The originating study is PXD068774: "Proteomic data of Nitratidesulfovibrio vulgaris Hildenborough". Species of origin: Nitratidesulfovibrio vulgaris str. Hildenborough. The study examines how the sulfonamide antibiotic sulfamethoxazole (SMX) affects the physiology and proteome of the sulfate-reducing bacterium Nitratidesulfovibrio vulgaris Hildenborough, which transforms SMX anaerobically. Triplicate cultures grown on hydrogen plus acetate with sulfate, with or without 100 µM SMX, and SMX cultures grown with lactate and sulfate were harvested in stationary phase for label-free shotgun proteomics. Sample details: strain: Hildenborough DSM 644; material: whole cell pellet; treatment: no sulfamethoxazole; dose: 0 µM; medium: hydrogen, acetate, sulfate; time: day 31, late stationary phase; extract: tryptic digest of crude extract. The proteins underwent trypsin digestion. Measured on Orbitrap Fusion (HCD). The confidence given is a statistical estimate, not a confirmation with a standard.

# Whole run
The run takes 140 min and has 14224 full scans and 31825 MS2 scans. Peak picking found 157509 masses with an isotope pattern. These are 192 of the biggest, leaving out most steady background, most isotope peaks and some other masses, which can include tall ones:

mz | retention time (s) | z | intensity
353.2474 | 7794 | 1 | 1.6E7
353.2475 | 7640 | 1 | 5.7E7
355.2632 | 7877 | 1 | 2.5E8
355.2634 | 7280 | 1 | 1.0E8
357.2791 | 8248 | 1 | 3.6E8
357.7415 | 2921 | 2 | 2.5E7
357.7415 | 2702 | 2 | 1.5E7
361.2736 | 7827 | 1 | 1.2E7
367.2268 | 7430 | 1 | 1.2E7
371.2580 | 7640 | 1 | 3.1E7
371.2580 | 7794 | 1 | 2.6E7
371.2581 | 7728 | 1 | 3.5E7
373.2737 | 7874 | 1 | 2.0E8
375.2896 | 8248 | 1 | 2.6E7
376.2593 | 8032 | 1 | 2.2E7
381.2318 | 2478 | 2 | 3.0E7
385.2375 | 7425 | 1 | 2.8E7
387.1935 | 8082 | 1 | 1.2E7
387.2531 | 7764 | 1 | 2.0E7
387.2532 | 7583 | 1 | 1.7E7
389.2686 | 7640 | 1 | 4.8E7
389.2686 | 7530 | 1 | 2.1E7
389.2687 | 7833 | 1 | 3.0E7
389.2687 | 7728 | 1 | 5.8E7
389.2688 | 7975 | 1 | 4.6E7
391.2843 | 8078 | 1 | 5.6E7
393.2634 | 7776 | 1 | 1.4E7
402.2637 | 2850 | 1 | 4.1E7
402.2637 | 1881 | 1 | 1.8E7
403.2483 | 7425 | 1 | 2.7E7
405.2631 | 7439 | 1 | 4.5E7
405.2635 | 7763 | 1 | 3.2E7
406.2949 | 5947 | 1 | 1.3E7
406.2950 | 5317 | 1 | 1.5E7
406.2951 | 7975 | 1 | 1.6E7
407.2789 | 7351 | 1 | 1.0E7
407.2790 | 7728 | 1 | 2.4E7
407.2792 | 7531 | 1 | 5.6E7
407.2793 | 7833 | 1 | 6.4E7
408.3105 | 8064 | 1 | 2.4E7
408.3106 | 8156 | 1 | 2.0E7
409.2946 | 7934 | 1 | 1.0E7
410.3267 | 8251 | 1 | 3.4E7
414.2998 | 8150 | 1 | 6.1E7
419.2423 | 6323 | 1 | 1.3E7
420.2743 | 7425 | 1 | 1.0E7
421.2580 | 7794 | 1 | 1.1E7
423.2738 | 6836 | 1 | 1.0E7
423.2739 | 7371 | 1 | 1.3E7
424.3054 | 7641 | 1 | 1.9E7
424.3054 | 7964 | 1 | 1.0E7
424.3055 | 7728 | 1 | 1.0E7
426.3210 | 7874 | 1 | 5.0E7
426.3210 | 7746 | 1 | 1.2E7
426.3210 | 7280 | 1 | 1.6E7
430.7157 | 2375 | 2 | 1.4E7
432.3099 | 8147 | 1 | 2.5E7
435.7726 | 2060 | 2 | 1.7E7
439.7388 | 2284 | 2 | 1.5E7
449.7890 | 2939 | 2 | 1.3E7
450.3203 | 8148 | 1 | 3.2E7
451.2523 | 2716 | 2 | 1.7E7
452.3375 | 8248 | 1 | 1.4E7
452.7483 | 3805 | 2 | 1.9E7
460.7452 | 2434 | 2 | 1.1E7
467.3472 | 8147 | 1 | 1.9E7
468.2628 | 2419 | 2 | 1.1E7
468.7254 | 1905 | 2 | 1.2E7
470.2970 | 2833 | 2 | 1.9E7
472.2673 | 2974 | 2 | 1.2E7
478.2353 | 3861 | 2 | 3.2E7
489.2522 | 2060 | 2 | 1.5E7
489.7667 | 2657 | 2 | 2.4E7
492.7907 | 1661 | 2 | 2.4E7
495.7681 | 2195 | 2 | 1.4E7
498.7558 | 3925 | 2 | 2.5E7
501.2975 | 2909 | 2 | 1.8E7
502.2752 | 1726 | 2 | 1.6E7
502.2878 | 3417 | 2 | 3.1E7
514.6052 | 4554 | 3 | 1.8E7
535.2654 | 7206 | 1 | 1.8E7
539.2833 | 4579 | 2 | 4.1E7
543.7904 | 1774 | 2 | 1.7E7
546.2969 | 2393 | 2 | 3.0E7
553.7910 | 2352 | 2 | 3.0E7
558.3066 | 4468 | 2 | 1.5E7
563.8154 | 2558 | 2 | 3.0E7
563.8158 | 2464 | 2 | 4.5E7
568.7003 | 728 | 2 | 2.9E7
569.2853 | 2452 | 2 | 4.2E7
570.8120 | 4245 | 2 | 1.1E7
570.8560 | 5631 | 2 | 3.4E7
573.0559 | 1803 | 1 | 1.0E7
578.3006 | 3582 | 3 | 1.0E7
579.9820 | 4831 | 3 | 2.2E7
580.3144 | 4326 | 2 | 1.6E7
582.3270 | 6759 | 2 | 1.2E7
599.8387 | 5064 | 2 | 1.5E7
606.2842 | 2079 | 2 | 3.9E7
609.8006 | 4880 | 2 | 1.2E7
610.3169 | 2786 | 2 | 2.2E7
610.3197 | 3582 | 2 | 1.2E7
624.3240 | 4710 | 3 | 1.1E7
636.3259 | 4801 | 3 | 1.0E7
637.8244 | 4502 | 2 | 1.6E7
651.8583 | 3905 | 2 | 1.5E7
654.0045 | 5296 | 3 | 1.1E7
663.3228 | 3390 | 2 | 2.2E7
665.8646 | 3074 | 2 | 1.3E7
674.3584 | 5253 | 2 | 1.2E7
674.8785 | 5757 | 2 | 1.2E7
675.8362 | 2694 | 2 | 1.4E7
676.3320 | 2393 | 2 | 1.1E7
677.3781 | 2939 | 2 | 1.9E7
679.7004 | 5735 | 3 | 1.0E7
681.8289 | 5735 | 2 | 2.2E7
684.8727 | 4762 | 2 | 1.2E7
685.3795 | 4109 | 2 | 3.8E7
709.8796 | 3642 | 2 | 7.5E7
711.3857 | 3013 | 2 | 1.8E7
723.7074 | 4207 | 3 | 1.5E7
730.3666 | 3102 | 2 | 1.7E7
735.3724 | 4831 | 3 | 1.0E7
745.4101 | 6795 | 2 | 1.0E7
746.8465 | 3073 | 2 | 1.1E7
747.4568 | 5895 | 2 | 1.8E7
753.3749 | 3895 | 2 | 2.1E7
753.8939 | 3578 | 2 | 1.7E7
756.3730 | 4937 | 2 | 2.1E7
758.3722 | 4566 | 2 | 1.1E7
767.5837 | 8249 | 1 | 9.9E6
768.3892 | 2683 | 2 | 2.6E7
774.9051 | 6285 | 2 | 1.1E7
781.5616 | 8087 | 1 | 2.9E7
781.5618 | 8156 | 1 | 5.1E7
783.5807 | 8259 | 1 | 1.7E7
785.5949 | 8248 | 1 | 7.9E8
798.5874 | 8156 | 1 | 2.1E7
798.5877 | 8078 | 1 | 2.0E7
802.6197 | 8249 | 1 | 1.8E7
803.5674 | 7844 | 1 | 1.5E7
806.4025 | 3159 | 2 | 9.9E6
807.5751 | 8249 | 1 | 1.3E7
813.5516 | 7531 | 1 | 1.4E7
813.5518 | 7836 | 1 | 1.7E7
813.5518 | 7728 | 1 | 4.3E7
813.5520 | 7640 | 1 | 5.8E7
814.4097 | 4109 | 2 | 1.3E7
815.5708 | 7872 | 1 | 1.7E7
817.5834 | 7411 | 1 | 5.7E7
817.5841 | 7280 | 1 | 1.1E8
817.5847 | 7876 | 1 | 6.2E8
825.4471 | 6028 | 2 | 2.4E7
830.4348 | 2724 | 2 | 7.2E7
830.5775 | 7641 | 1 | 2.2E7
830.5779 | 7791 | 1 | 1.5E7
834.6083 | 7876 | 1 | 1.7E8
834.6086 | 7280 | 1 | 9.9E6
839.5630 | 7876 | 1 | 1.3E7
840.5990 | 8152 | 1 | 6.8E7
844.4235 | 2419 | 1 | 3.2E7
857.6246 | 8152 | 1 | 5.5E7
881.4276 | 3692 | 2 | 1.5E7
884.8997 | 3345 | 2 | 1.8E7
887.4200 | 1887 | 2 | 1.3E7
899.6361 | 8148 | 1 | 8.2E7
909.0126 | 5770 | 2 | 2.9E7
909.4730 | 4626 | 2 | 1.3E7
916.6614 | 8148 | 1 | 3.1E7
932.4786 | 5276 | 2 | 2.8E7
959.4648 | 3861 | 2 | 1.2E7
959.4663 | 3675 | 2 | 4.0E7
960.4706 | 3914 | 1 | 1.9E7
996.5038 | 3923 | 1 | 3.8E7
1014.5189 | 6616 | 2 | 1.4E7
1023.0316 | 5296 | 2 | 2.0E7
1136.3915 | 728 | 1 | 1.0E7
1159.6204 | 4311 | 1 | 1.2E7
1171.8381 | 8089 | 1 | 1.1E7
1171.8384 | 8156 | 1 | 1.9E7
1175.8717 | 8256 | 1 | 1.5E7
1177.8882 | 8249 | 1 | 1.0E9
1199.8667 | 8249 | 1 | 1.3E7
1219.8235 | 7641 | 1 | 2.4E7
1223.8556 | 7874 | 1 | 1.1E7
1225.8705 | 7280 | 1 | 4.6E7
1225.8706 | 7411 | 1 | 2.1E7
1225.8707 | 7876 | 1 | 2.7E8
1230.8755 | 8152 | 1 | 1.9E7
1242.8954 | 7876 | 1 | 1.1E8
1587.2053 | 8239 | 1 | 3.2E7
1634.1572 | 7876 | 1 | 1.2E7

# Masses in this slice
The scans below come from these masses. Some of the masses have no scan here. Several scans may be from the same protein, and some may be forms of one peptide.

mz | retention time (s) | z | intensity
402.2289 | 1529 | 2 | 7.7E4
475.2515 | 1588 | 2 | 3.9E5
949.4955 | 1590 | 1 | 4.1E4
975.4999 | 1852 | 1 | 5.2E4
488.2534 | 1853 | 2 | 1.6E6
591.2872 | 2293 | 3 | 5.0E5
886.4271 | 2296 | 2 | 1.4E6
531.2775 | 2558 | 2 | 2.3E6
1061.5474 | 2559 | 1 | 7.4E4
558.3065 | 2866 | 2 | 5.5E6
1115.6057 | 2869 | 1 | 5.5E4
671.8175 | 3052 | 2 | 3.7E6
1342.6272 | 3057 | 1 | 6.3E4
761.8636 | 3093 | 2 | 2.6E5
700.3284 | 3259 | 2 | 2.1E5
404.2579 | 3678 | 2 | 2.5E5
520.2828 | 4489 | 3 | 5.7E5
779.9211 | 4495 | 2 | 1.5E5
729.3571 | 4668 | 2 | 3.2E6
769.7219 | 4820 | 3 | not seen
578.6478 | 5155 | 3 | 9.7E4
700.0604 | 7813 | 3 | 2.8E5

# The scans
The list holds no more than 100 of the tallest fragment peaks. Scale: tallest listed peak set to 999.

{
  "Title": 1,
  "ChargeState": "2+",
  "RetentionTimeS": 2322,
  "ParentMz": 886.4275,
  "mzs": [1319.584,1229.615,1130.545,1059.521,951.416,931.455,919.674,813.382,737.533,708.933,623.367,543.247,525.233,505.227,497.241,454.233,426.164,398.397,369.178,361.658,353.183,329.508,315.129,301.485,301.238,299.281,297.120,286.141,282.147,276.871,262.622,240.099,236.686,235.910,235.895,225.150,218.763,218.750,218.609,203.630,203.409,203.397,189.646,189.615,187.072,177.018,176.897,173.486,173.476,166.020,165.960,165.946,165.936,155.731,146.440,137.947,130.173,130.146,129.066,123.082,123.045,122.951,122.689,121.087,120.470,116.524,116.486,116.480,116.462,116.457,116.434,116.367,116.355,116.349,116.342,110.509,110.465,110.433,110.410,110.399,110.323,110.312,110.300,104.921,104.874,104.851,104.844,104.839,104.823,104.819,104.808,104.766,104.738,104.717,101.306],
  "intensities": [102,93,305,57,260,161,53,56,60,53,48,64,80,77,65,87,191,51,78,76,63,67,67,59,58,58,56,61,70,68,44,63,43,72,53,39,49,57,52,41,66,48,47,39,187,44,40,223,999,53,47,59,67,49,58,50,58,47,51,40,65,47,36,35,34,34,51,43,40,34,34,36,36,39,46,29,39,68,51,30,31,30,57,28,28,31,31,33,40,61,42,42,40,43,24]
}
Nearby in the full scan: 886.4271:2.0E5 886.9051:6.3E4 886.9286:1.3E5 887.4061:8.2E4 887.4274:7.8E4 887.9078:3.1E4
Matched peaks:
505.23  y5
931.46  y10
1059.52  y11
1130.55  y12
1229.62  y13
315.13  b3
543.25  b5
813.38  y17-NH3++
240.10  b2-H2O
297.12  b3-H2O
426.16  b4-H2O
525.23  b5-H2O
Peptide matches:
  EQGEVVAQANAAVDADGK, probability 90%
Protein: DNA-directed RNA polymerase subunit beta (rpoB, Q727C7)

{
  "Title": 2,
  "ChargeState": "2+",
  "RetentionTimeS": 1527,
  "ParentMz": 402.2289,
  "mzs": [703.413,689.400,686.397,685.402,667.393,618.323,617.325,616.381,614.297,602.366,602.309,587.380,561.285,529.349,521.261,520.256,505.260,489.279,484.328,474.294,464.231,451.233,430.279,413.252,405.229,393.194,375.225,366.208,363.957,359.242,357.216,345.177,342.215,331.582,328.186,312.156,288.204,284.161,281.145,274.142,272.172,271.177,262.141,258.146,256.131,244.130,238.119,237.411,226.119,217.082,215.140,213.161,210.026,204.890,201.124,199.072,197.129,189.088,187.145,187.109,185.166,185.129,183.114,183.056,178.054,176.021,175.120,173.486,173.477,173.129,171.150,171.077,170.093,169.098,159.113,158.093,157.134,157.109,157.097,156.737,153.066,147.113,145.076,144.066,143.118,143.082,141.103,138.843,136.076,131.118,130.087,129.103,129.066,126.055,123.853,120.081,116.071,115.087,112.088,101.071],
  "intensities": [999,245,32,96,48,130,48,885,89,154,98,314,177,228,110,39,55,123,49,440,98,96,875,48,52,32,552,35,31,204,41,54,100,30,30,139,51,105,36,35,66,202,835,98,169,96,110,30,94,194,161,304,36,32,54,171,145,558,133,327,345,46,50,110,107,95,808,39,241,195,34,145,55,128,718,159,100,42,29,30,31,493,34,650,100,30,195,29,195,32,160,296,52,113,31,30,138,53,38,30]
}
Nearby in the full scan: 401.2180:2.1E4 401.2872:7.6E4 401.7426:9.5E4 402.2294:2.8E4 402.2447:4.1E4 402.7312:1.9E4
Matched peaks:
147.11  y1
262.14  y2
375.23  y3
474.29  y4
587.38  y5
217.08  b2
129.10  y1-H2O
130.09  y1-NH3
244.13  y2-H2O
357.22  y3-H2O
199.07  b2-H2O
312.16  b3-H2O
189.09  a2
328.19  int VLD
Peptide matches:
  DTLVLDK, probability 90%
Protein: DNA-directed RNA polymerase subunit beta (rpoB, Q727C7)

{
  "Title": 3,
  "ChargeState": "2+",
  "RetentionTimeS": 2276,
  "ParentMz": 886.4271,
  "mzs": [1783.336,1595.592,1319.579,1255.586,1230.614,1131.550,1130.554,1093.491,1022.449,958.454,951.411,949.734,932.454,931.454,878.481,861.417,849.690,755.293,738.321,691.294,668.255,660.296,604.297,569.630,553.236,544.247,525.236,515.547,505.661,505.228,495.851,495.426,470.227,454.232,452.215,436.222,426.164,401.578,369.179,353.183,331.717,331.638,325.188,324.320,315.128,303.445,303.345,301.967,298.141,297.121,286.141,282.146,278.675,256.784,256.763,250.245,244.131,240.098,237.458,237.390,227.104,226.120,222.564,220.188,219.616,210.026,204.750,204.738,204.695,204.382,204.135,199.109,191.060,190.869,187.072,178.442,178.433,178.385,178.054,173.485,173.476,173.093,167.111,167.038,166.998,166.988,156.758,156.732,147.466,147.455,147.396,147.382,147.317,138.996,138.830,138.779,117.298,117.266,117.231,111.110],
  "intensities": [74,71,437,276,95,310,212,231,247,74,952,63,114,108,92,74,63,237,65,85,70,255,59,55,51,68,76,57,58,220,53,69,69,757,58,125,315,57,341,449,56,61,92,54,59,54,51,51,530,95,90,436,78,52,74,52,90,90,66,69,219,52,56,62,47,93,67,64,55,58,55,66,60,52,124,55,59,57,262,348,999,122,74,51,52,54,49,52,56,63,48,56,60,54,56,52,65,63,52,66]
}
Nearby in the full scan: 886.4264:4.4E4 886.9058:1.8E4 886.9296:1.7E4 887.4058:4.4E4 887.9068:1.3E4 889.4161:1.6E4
Same precursor as scan 1. Shared peaks include that scan's b3, y5, y10 and y12.
Matched peaks:
204.14  y2
505.23  y5
604.30  y6
931.45  y10
1130.55  y12
315.13  b3
240.10  b2-H2O
297.12  b3-H2O
426.16  b4-H2O
525.24  b5-H2O
932.45  y10 isotope
Peptide matches:
  EQGEVVAQANAAVDADGK, probability 90%
Protein: DNA-directed RNA polymerase subunit beta (rpoB, Q727C7)

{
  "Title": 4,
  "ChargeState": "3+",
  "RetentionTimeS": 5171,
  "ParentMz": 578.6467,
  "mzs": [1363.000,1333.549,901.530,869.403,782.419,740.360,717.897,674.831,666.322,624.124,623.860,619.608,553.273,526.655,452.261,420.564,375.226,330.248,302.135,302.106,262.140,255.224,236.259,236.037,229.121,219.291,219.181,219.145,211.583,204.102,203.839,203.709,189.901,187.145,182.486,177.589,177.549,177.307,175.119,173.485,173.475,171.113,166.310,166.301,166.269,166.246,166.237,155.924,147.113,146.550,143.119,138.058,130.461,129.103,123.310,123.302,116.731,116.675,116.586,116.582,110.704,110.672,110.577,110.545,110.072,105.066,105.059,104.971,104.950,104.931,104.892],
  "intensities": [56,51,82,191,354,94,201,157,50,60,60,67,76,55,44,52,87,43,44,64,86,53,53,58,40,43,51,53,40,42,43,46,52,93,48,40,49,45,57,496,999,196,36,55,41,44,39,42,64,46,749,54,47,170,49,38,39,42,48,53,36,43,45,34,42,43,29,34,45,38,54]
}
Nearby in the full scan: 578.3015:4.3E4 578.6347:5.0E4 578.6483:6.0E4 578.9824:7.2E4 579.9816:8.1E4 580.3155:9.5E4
Against scan 2, the neutral mass is about 930.48 Da heavier. Shared peaks include that scan's y1, y2 and y3.
Matched peaks:
147.11  y1
262.14  y2
375.23  y3
623.86  y11++
717.90  y13++
782.42  y14++
171.11  b2
129.10  y1-H2O
143.12  a2
Peptide matches:
  GLETSSSLRDTLVLDK, probability 90%
Protein: DNA-directed RNA polymerase subunit beta (rpoB, Q727C7)

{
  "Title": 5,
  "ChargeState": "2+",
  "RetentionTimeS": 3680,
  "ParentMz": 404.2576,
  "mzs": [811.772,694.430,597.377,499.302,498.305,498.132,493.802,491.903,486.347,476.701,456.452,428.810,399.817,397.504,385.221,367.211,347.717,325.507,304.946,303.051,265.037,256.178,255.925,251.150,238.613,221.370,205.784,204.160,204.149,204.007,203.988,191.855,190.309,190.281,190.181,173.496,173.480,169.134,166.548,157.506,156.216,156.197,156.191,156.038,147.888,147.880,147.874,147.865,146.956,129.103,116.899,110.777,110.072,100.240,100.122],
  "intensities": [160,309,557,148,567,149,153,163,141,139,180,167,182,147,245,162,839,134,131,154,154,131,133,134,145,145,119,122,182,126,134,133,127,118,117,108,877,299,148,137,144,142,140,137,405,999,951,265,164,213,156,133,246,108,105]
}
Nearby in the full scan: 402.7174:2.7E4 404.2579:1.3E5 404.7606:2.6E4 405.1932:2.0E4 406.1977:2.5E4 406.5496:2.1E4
Matched peaks:
385.22  y3
498.31  y4
597.38  y5
694.43  y6
347.72  y6++
129.10  y1-H2O
367.21  y3-H2O
110.07  immonium H
Peptide matches:
  LPVLHTK, probability 95%
Protein: DNA-directed RNA polymerase subunit beta (rpoB, Q727C7)

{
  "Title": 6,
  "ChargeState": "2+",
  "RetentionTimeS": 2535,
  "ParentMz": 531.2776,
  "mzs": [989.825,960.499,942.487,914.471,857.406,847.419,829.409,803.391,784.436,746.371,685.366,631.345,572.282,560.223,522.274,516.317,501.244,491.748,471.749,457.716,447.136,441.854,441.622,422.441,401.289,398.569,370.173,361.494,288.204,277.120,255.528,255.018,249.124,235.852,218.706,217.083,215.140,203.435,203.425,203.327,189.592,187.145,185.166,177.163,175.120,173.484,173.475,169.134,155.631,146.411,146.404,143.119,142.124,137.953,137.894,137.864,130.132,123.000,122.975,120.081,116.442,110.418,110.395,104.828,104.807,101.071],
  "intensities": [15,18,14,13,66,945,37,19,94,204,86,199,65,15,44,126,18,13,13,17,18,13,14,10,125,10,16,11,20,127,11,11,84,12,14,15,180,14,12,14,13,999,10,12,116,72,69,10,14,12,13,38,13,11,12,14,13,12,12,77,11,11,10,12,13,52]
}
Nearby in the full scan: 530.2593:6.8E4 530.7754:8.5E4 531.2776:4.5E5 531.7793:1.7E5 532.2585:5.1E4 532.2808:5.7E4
Matched peaks:
175.12  y1
288.20  y2
401.29  y3
516.32  y4
631.35  y5
746.37  y6
847.42  y7
960.50  y8
215.14  b2
829.41  y7-H2O
942.49  y8-H2O
471.75  y8-H2O++
187.15  a2
522.27  precursor-H2O++
217.08  int TD
447.14  int TDDD
Peptide matches:
  TLTDDDILR, probability 99%
Protein: DNA-directed RNA polymerase subunit beta (rpoB, Q727C7)

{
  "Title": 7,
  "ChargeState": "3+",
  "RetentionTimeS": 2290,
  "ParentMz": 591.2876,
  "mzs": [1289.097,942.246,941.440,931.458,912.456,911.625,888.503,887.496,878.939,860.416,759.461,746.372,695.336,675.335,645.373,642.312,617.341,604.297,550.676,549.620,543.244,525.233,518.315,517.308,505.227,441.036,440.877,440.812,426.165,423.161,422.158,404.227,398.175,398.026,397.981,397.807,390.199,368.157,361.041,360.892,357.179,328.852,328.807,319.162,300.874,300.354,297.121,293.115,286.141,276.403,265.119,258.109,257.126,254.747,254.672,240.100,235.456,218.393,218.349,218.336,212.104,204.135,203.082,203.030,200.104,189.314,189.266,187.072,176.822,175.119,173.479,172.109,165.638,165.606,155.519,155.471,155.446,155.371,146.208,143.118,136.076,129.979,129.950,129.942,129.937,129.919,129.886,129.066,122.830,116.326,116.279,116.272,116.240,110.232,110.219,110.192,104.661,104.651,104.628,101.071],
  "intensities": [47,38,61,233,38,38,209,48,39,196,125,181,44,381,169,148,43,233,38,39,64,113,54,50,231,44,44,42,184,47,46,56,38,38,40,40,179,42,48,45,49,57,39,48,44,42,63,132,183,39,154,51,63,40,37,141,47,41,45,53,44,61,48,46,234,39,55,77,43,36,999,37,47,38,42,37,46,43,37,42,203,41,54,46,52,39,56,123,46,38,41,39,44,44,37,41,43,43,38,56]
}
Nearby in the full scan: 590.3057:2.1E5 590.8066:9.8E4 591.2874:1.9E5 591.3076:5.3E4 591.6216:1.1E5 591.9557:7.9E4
Same neutral mass as scan 1, at another charge. Shared peaks include scan 1's b5, y5 and y10.
Matched peaks:
204.14  y2
319.16  y3
390.20  y4
505.23  y5
604.30  y6
675.34  y7
746.37  y8
860.42  y9
931.46  y10
258.11  b2
543.24  b5
642.31  b6
912.46  b9
240.10  b2-H2O
297.12  b3-H2O
426.17  b4-H2O
525.23  b5-H2O
695.34  b7-H2O
257.13  int ANA
286.14  int GEV
357.18  int AAVD
101.07  immonium Q
Peptide matches:
  EQGEVVAQANAAVDADGK, probability 99%
Protein: DNA-directed RNA polymerase subunit beta (rpoB, Q727C7)

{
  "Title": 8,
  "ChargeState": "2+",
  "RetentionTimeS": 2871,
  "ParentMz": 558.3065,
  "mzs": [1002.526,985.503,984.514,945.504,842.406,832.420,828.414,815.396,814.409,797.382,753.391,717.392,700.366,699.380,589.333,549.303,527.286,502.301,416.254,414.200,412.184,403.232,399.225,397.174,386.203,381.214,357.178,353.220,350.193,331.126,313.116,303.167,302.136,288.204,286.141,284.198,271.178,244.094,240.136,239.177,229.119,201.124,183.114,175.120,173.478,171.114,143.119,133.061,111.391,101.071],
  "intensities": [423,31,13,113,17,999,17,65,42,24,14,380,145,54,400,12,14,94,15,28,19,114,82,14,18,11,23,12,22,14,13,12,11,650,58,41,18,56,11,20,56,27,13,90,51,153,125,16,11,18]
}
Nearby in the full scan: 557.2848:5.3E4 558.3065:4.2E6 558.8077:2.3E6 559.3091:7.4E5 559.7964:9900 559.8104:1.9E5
Matched peaks:
175.12  y1
288.20  y2
403.23  y3
502.30  y4
589.33  y5
717.39  y6
832.42  y7
945.50  y8
1002.53  y9
171.11  b2
284.20  b3
399.23  b4
527.29  b5
828.41  b8
271.18  y2-NH3
386.20  y3-NH3
699.38  y6-H2O
700.37  y6-NH3
350.19  y6-H2O++
814.41  y7-H2O
815.40  y7-NH3
984.51  y9-H2O
985.50  y9-NH3
381.21  b4-H2O
143.12  a2
549.30  precursor-H2O++
201.12  int ID-CO
229.12  int ID
244.09  int DQ
286.14  int GID
302.14  int SVD
313.12  int DQS-H2O
331.13  int DQS
357.18  int IDQ
414.20  int GIDQ
101.07  immonium Q
Peptide matches:
  LGIDQSVDLR, probability 99%
Protein: DNA-directed RNA polymerase subunit beta (rpoB, Q727C7)

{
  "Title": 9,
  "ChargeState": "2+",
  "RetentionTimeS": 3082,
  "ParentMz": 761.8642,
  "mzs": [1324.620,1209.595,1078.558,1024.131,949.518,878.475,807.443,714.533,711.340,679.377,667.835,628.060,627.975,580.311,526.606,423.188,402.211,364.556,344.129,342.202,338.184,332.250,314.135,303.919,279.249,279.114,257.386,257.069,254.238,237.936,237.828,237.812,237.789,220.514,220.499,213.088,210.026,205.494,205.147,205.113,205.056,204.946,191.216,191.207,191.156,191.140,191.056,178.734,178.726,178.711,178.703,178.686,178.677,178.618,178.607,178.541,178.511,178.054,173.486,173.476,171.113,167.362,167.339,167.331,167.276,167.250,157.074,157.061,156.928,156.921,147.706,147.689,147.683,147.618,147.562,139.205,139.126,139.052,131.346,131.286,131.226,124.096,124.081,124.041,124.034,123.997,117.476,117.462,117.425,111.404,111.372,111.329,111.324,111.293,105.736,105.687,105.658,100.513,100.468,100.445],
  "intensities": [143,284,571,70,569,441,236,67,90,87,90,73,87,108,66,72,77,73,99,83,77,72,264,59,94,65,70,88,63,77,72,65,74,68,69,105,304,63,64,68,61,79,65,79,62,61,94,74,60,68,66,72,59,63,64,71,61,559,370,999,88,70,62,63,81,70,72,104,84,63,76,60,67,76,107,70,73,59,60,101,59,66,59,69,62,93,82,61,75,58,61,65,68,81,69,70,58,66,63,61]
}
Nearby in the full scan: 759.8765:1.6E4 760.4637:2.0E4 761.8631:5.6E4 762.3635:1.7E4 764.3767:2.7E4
Matched peaks:
338.18  y2
580.31  y4
679.38  y5
807.44  y6
878.48  y7
949.52  y8
1078.56  y9
1209.60  y10
1324.62  y11
711.34  y12++
314.14  b3
171.11  a2
342.20  int VEI
344.13  int PDM
Peptide matches:
  TPDMEAAQVEIYR, probability 99%
Protein: DNA-directed RNA polymerase subunit beta (rpoB, Q727C7)

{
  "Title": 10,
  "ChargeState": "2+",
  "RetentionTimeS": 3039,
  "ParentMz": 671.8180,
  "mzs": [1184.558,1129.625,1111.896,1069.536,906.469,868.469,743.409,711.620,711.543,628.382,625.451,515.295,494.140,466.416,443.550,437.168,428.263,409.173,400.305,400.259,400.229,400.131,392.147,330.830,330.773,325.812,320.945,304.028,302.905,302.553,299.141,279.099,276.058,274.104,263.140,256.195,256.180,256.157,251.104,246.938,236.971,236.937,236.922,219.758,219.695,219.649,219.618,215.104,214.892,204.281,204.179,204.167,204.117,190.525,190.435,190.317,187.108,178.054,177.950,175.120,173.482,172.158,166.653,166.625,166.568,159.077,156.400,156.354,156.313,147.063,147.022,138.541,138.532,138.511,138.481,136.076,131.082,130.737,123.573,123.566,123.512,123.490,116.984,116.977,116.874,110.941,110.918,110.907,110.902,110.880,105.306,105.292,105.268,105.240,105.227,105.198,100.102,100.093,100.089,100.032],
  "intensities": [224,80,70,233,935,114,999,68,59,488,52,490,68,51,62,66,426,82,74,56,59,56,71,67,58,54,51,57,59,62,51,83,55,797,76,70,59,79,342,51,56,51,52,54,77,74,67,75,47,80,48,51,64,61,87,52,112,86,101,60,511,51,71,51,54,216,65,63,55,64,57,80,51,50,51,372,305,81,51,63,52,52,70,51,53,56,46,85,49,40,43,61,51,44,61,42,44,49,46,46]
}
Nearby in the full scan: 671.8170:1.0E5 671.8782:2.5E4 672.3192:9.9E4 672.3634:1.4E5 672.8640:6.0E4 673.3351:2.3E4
Matched peaks:
175.12  y1
428.26  y4
515.30  y5
628.38  y6
743.41  y7
906.47  y8
1069.54  y9
1184.56  y10
159.08  b2
274.10  b3
437.17  b4
131.08  a2
409.17  a4
251.10  int DY-CO
279.10  int DY
136.08  immonium Y
Peptide matches:
  SADYYDLSPVGR, probability 99%
Protein: DNA-directed RNA polymerase subunit beta (rpoB, Q727C7)

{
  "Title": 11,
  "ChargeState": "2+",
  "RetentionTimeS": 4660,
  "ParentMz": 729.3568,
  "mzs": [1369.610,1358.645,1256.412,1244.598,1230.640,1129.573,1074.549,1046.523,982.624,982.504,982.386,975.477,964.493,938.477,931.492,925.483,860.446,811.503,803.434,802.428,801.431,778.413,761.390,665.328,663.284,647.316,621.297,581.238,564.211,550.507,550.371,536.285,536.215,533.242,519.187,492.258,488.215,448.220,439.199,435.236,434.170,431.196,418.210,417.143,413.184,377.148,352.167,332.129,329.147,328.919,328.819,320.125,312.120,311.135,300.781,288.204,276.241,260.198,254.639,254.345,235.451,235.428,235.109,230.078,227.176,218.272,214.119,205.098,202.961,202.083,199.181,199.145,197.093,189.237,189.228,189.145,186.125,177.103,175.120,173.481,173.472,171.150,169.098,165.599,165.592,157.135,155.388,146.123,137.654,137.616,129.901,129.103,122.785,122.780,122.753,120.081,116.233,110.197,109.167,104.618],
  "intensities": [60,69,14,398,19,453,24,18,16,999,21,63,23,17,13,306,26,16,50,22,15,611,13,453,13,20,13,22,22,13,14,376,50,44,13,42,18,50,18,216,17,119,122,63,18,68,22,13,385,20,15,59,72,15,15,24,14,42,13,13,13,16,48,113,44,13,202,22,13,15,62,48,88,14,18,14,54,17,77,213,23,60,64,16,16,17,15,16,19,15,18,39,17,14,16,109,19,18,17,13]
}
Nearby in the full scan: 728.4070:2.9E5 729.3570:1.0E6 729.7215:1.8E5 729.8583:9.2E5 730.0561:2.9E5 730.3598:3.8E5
Matched peaks:
175.12  y1
435.24  y3
536.29  y4
665.33  y5
778.41  y6
925.48  y7
982.50  y8
1129.57  y9
1244.60  y10
1358.65  y11
214.12  b2
329.15  b3
533.24  b5
418.21  y3-NH3
647.32  y5-H2O
761.39  y6-NH3
964.49  y8-H2O
197.09  b2-NH3
311.14  b3-H2O
312.12  b3-NH3
663.28  b6-NH3
186.13  a2
177.10  int FG-CO
202.08  int ND-CO
205.10  int FG
230.08  int ND
320.13  int DFG
352.17  int FGF
377.15  int NDF
434.17  int NDFG
120.08  immonium F
Peptide matches:
  VNDFGFIETPYR, probability 99%
Protein: DNA-directed RNA polymerase subunit beta (rpoB, Q727C7)
Probable co-eluting peptide: VVIDKENTTIVDGAGKGDDIK (3+, m/z 729.72): b2 199.15, y2 260.20, y8 803.43, y9 860.45, y10 975.48, y11 1074.55

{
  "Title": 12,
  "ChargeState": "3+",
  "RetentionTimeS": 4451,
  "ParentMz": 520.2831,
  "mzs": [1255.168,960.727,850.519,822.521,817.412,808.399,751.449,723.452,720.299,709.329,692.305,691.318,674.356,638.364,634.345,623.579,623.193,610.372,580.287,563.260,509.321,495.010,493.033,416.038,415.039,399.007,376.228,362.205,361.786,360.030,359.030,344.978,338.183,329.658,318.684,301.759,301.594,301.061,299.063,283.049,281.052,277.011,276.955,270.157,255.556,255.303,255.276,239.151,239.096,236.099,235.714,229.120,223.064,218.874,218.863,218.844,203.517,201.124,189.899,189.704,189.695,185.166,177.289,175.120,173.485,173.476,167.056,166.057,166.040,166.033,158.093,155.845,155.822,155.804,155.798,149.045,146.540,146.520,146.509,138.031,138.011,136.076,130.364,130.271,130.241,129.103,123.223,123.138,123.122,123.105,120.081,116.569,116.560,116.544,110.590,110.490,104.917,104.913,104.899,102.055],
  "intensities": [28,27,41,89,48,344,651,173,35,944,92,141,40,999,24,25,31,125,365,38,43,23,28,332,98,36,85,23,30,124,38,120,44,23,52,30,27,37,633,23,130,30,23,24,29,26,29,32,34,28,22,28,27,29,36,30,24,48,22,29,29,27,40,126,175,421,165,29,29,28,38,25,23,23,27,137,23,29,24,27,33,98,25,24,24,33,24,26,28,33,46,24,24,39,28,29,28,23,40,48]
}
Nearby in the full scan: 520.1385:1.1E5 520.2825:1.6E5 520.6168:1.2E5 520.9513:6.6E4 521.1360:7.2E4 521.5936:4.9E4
Matched peaks:
175.12  y1
338.18  y2
580.29  y4
709.33  y5
808.40  y6
509.32  b5
638.36  b6
751.45  b7
376.23  b7++
850.52  b8
158.09  y1-NH3
563.26  y4-NH3
691.32  y5-H2O
692.31  y5-NH3
239.15  b2-NH3
610.37  a6
723.45  a7
822.52  a8
201.12  int VE-CO
229.12  int VE
102.06  immonium E
136.08  immonium Y
Peptide matches:
  VRPVGELVENQYR, probability 99%
Protein: DNA-directed RNA polymerase subunit beta (rpoB, Q727C7)

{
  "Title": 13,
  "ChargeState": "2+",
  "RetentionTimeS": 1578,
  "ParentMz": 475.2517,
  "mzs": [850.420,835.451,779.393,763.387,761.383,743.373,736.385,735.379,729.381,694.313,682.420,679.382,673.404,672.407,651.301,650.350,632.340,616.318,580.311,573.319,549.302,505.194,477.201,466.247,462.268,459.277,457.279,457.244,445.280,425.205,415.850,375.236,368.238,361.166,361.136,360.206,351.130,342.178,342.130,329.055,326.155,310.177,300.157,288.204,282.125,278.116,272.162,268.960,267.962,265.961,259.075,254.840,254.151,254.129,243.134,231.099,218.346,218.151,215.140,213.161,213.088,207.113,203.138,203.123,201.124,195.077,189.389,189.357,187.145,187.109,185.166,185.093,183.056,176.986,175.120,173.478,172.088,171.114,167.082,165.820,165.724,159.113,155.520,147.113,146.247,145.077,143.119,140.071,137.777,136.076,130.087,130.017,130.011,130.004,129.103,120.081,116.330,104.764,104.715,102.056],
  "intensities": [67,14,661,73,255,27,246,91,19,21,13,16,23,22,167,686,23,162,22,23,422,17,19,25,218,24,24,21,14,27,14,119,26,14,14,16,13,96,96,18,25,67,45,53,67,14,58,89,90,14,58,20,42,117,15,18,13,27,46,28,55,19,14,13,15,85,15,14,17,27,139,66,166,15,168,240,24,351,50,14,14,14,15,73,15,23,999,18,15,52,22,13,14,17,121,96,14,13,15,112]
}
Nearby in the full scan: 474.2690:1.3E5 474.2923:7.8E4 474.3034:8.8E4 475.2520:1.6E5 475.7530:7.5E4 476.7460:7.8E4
Matched peaks:
175.12  y1
288.20  y2
375.24  y3
462.27  y4
549.30  y5
650.35  y6
779.39  y7
171.11  b2
300.16  b3
632.34  y6-H2O
761.38  y7-H2O
143.12  a2
272.16  a3
466.25  precursor-H2O++
201.12  int SL
213.09  int ET-H2O
215.14  int LE-CO
231.10  int ET
243.13  int LE
102.06  immonium E
Peptide matches:
  GLETSSSLR, probability 99%
Protein: DNA-directed RNA polymerase subunit beta (rpoB, Q727C7)

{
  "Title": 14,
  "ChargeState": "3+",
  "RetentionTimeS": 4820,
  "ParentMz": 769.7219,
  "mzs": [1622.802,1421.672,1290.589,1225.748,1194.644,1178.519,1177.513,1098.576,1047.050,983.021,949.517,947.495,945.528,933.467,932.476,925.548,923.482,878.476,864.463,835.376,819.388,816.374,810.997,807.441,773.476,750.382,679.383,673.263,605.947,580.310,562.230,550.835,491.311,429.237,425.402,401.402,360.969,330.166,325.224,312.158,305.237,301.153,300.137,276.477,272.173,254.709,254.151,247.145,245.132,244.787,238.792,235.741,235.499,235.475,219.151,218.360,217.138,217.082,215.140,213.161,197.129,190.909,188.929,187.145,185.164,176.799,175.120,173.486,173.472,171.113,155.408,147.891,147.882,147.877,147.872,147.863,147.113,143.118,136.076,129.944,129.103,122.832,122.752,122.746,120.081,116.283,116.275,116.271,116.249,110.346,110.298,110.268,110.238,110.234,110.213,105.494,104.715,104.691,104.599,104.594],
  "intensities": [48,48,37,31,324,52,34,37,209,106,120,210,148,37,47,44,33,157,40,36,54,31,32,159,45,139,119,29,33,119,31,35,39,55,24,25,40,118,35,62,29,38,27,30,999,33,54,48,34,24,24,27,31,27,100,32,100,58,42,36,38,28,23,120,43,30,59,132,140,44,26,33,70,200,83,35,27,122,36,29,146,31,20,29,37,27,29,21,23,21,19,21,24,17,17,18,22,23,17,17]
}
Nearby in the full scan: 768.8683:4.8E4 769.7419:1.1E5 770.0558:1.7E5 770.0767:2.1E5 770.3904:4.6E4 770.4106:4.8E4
Compared with scan 9, this peptide measures about 784.43 Da heavier. Shared peaks include scan 9's y4, y5, y6, y7 and y8. Shifted by that mass: scan 9's b3 to 1098.58 (b10 here).
Matched peaks:
175.12  y1
580.31  y4
679.38  y5
807.44  y6
878.48  y7
949.52  y8
1421.67  y12
217.08  b2
330.17  b3
429.24  b4
1098.58  b10
932.48  y8-NH3
312.16  b3-H2O
136.08  immonium Y
Peptide matches:
  DTLVLDKTPDMEAAQVEIYR, probability 99%
Protein: DNA-directed RNA polymerase subunit beta (rpoB, Q727C7)

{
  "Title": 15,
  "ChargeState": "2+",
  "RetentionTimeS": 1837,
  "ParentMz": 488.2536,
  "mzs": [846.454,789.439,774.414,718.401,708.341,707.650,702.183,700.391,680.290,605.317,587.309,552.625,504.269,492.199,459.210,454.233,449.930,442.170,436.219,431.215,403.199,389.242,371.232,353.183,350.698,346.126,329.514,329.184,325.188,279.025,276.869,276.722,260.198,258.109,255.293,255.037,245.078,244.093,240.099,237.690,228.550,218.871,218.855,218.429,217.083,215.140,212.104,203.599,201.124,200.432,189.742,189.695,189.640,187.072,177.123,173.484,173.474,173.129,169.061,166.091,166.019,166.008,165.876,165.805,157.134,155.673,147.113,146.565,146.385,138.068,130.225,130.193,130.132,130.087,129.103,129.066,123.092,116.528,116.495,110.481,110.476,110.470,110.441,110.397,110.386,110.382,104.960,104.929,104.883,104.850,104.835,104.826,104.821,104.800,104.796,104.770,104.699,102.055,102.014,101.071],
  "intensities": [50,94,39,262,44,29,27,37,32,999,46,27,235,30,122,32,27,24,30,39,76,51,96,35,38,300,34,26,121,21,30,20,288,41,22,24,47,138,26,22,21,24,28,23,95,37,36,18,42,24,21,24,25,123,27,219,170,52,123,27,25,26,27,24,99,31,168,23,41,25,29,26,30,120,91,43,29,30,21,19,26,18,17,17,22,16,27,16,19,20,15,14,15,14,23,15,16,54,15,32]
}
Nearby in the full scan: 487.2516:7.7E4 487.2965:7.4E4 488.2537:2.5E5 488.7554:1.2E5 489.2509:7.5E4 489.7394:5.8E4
Matched peaks:
147.11  y1
260.20  y2
389.24  y3
504.27  y4
605.32  y5
718.40  y6
789.44  y7
846.45  y8
187.07  b2
258.11  b3
129.10  y1-H2O
130.09  y1-NH3
371.23  y3-H2O
587.31  y5-H2O
700.39  y6-H2O
350.70  y6-H2O++
169.06  b2-H2O
240.10  b3-H2O
353.18  b4-H2O
454.23  b5-H2O
102.06  a1
101.07  int GA-CO
129.07  int GA
215.14  int LT
217.08  int TD
245.08  int DE
346.13  int TDE
459.21  int LTDE
Peptide matches:
  EGALTDEIK, probability 99%
Protein: DNA-directed RNA polymerase subunit beta (rpoB, Q727C7)

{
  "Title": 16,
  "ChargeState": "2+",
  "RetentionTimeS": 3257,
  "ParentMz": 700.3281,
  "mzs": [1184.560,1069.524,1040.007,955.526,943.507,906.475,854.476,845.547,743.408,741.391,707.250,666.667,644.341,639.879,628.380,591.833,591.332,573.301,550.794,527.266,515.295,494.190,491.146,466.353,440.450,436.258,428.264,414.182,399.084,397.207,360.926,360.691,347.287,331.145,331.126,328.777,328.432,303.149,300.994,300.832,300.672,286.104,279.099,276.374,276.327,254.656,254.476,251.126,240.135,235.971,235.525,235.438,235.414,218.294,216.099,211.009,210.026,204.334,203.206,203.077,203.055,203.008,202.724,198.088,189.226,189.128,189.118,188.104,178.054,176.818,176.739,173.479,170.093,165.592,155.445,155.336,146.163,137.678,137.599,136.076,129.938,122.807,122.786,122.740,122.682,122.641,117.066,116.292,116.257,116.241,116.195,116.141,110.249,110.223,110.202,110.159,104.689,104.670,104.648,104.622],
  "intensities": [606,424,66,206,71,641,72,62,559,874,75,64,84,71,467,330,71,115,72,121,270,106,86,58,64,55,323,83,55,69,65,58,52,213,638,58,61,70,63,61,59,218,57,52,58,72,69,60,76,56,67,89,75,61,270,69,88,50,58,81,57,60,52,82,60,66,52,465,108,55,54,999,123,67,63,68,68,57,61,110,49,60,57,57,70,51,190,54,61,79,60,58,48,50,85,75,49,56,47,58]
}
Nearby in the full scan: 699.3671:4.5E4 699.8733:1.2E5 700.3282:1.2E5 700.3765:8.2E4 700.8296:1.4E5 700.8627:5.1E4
Compared with scan 10, the neutral mass is about 57.02 Da heavier. Recurring here: scan 10's y4, y5, y6, y7, y8 and y10. Shifted by that mass: that scan's b2 to 216.10, b3 to 331.13, b4 to 494.19.
Matched peaks:
428.26  y4
515.30  y5
628.38  y6
743.41  y7
906.48  y8
1184.56  y10
216.10  b2
331.13  b3
494.19  b4
198.09  b2-H2O
117.07  a1
188.10  a2
136.08  immonium Y
Peptide matches:
  [+57.0215]-SADYYDLSPVGR, probability 65%
  anything else, probability 35%
Protein: DNA-directed RNA polymerase subunit beta (rpoB, Q727C7), if the peptide is right

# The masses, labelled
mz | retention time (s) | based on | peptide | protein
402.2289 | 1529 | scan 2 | DTLVLDK | rpoB
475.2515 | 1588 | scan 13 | GLETSSSLR | rpoB
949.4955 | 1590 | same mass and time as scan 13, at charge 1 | GLETSSSLR | rpoB
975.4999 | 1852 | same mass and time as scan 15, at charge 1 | EGALTDEIK | rpoB
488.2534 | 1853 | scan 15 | EGALTDEIK | rpoB
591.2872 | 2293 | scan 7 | EQGEVVAQANAAVDADGK | rpoB
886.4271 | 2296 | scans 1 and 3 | EQGEVVAQANAAVDADGK | rpoB
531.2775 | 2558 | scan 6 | TLTDDDILR | rpoB
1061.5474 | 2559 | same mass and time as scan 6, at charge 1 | TLTDDDILR | rpoB
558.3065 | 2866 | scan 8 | LGIDQSVDLR | rpoB
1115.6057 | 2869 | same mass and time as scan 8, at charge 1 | LGIDQSVDLR | rpoB
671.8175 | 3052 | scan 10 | SADYYDLSPVGR | rpoB
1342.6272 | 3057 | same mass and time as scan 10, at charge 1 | SADYYDLSPVGR | rpoB
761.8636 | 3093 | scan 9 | TPDMEAAQVEIYR | rpoB
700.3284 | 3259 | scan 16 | [+57.0215]-SADYYDLSPVGR (uncertain) | rpoB, if the peptide is right
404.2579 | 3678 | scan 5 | LPVLHTK | rpoB
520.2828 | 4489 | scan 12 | VRPVGELVENQYR | rpoB
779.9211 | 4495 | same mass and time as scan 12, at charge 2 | VRPVGELVENQYR | rpoB
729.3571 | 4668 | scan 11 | VNDFGFIETPYR | rpoB
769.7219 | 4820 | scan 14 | DTLVLDKTPDMEAAQVEIYR | rpoB
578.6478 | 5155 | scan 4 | GLETSSSLRDTLVLDK | rpoB
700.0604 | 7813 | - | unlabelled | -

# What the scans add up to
- Scans 1, 2, 3, 4, 5, 6, 7, 8, 9, 10, 11, 12, 13, 14 and 15: 13 peptides of DNA-directed RNA polymerase subunit beta (rpoB, Q727C7). These scans cover residues 333-368, 391-402, 409-427, 453-465, 581-592, 596-604 and 611-628 of its 1372 residues. Scan 16 may belong here too.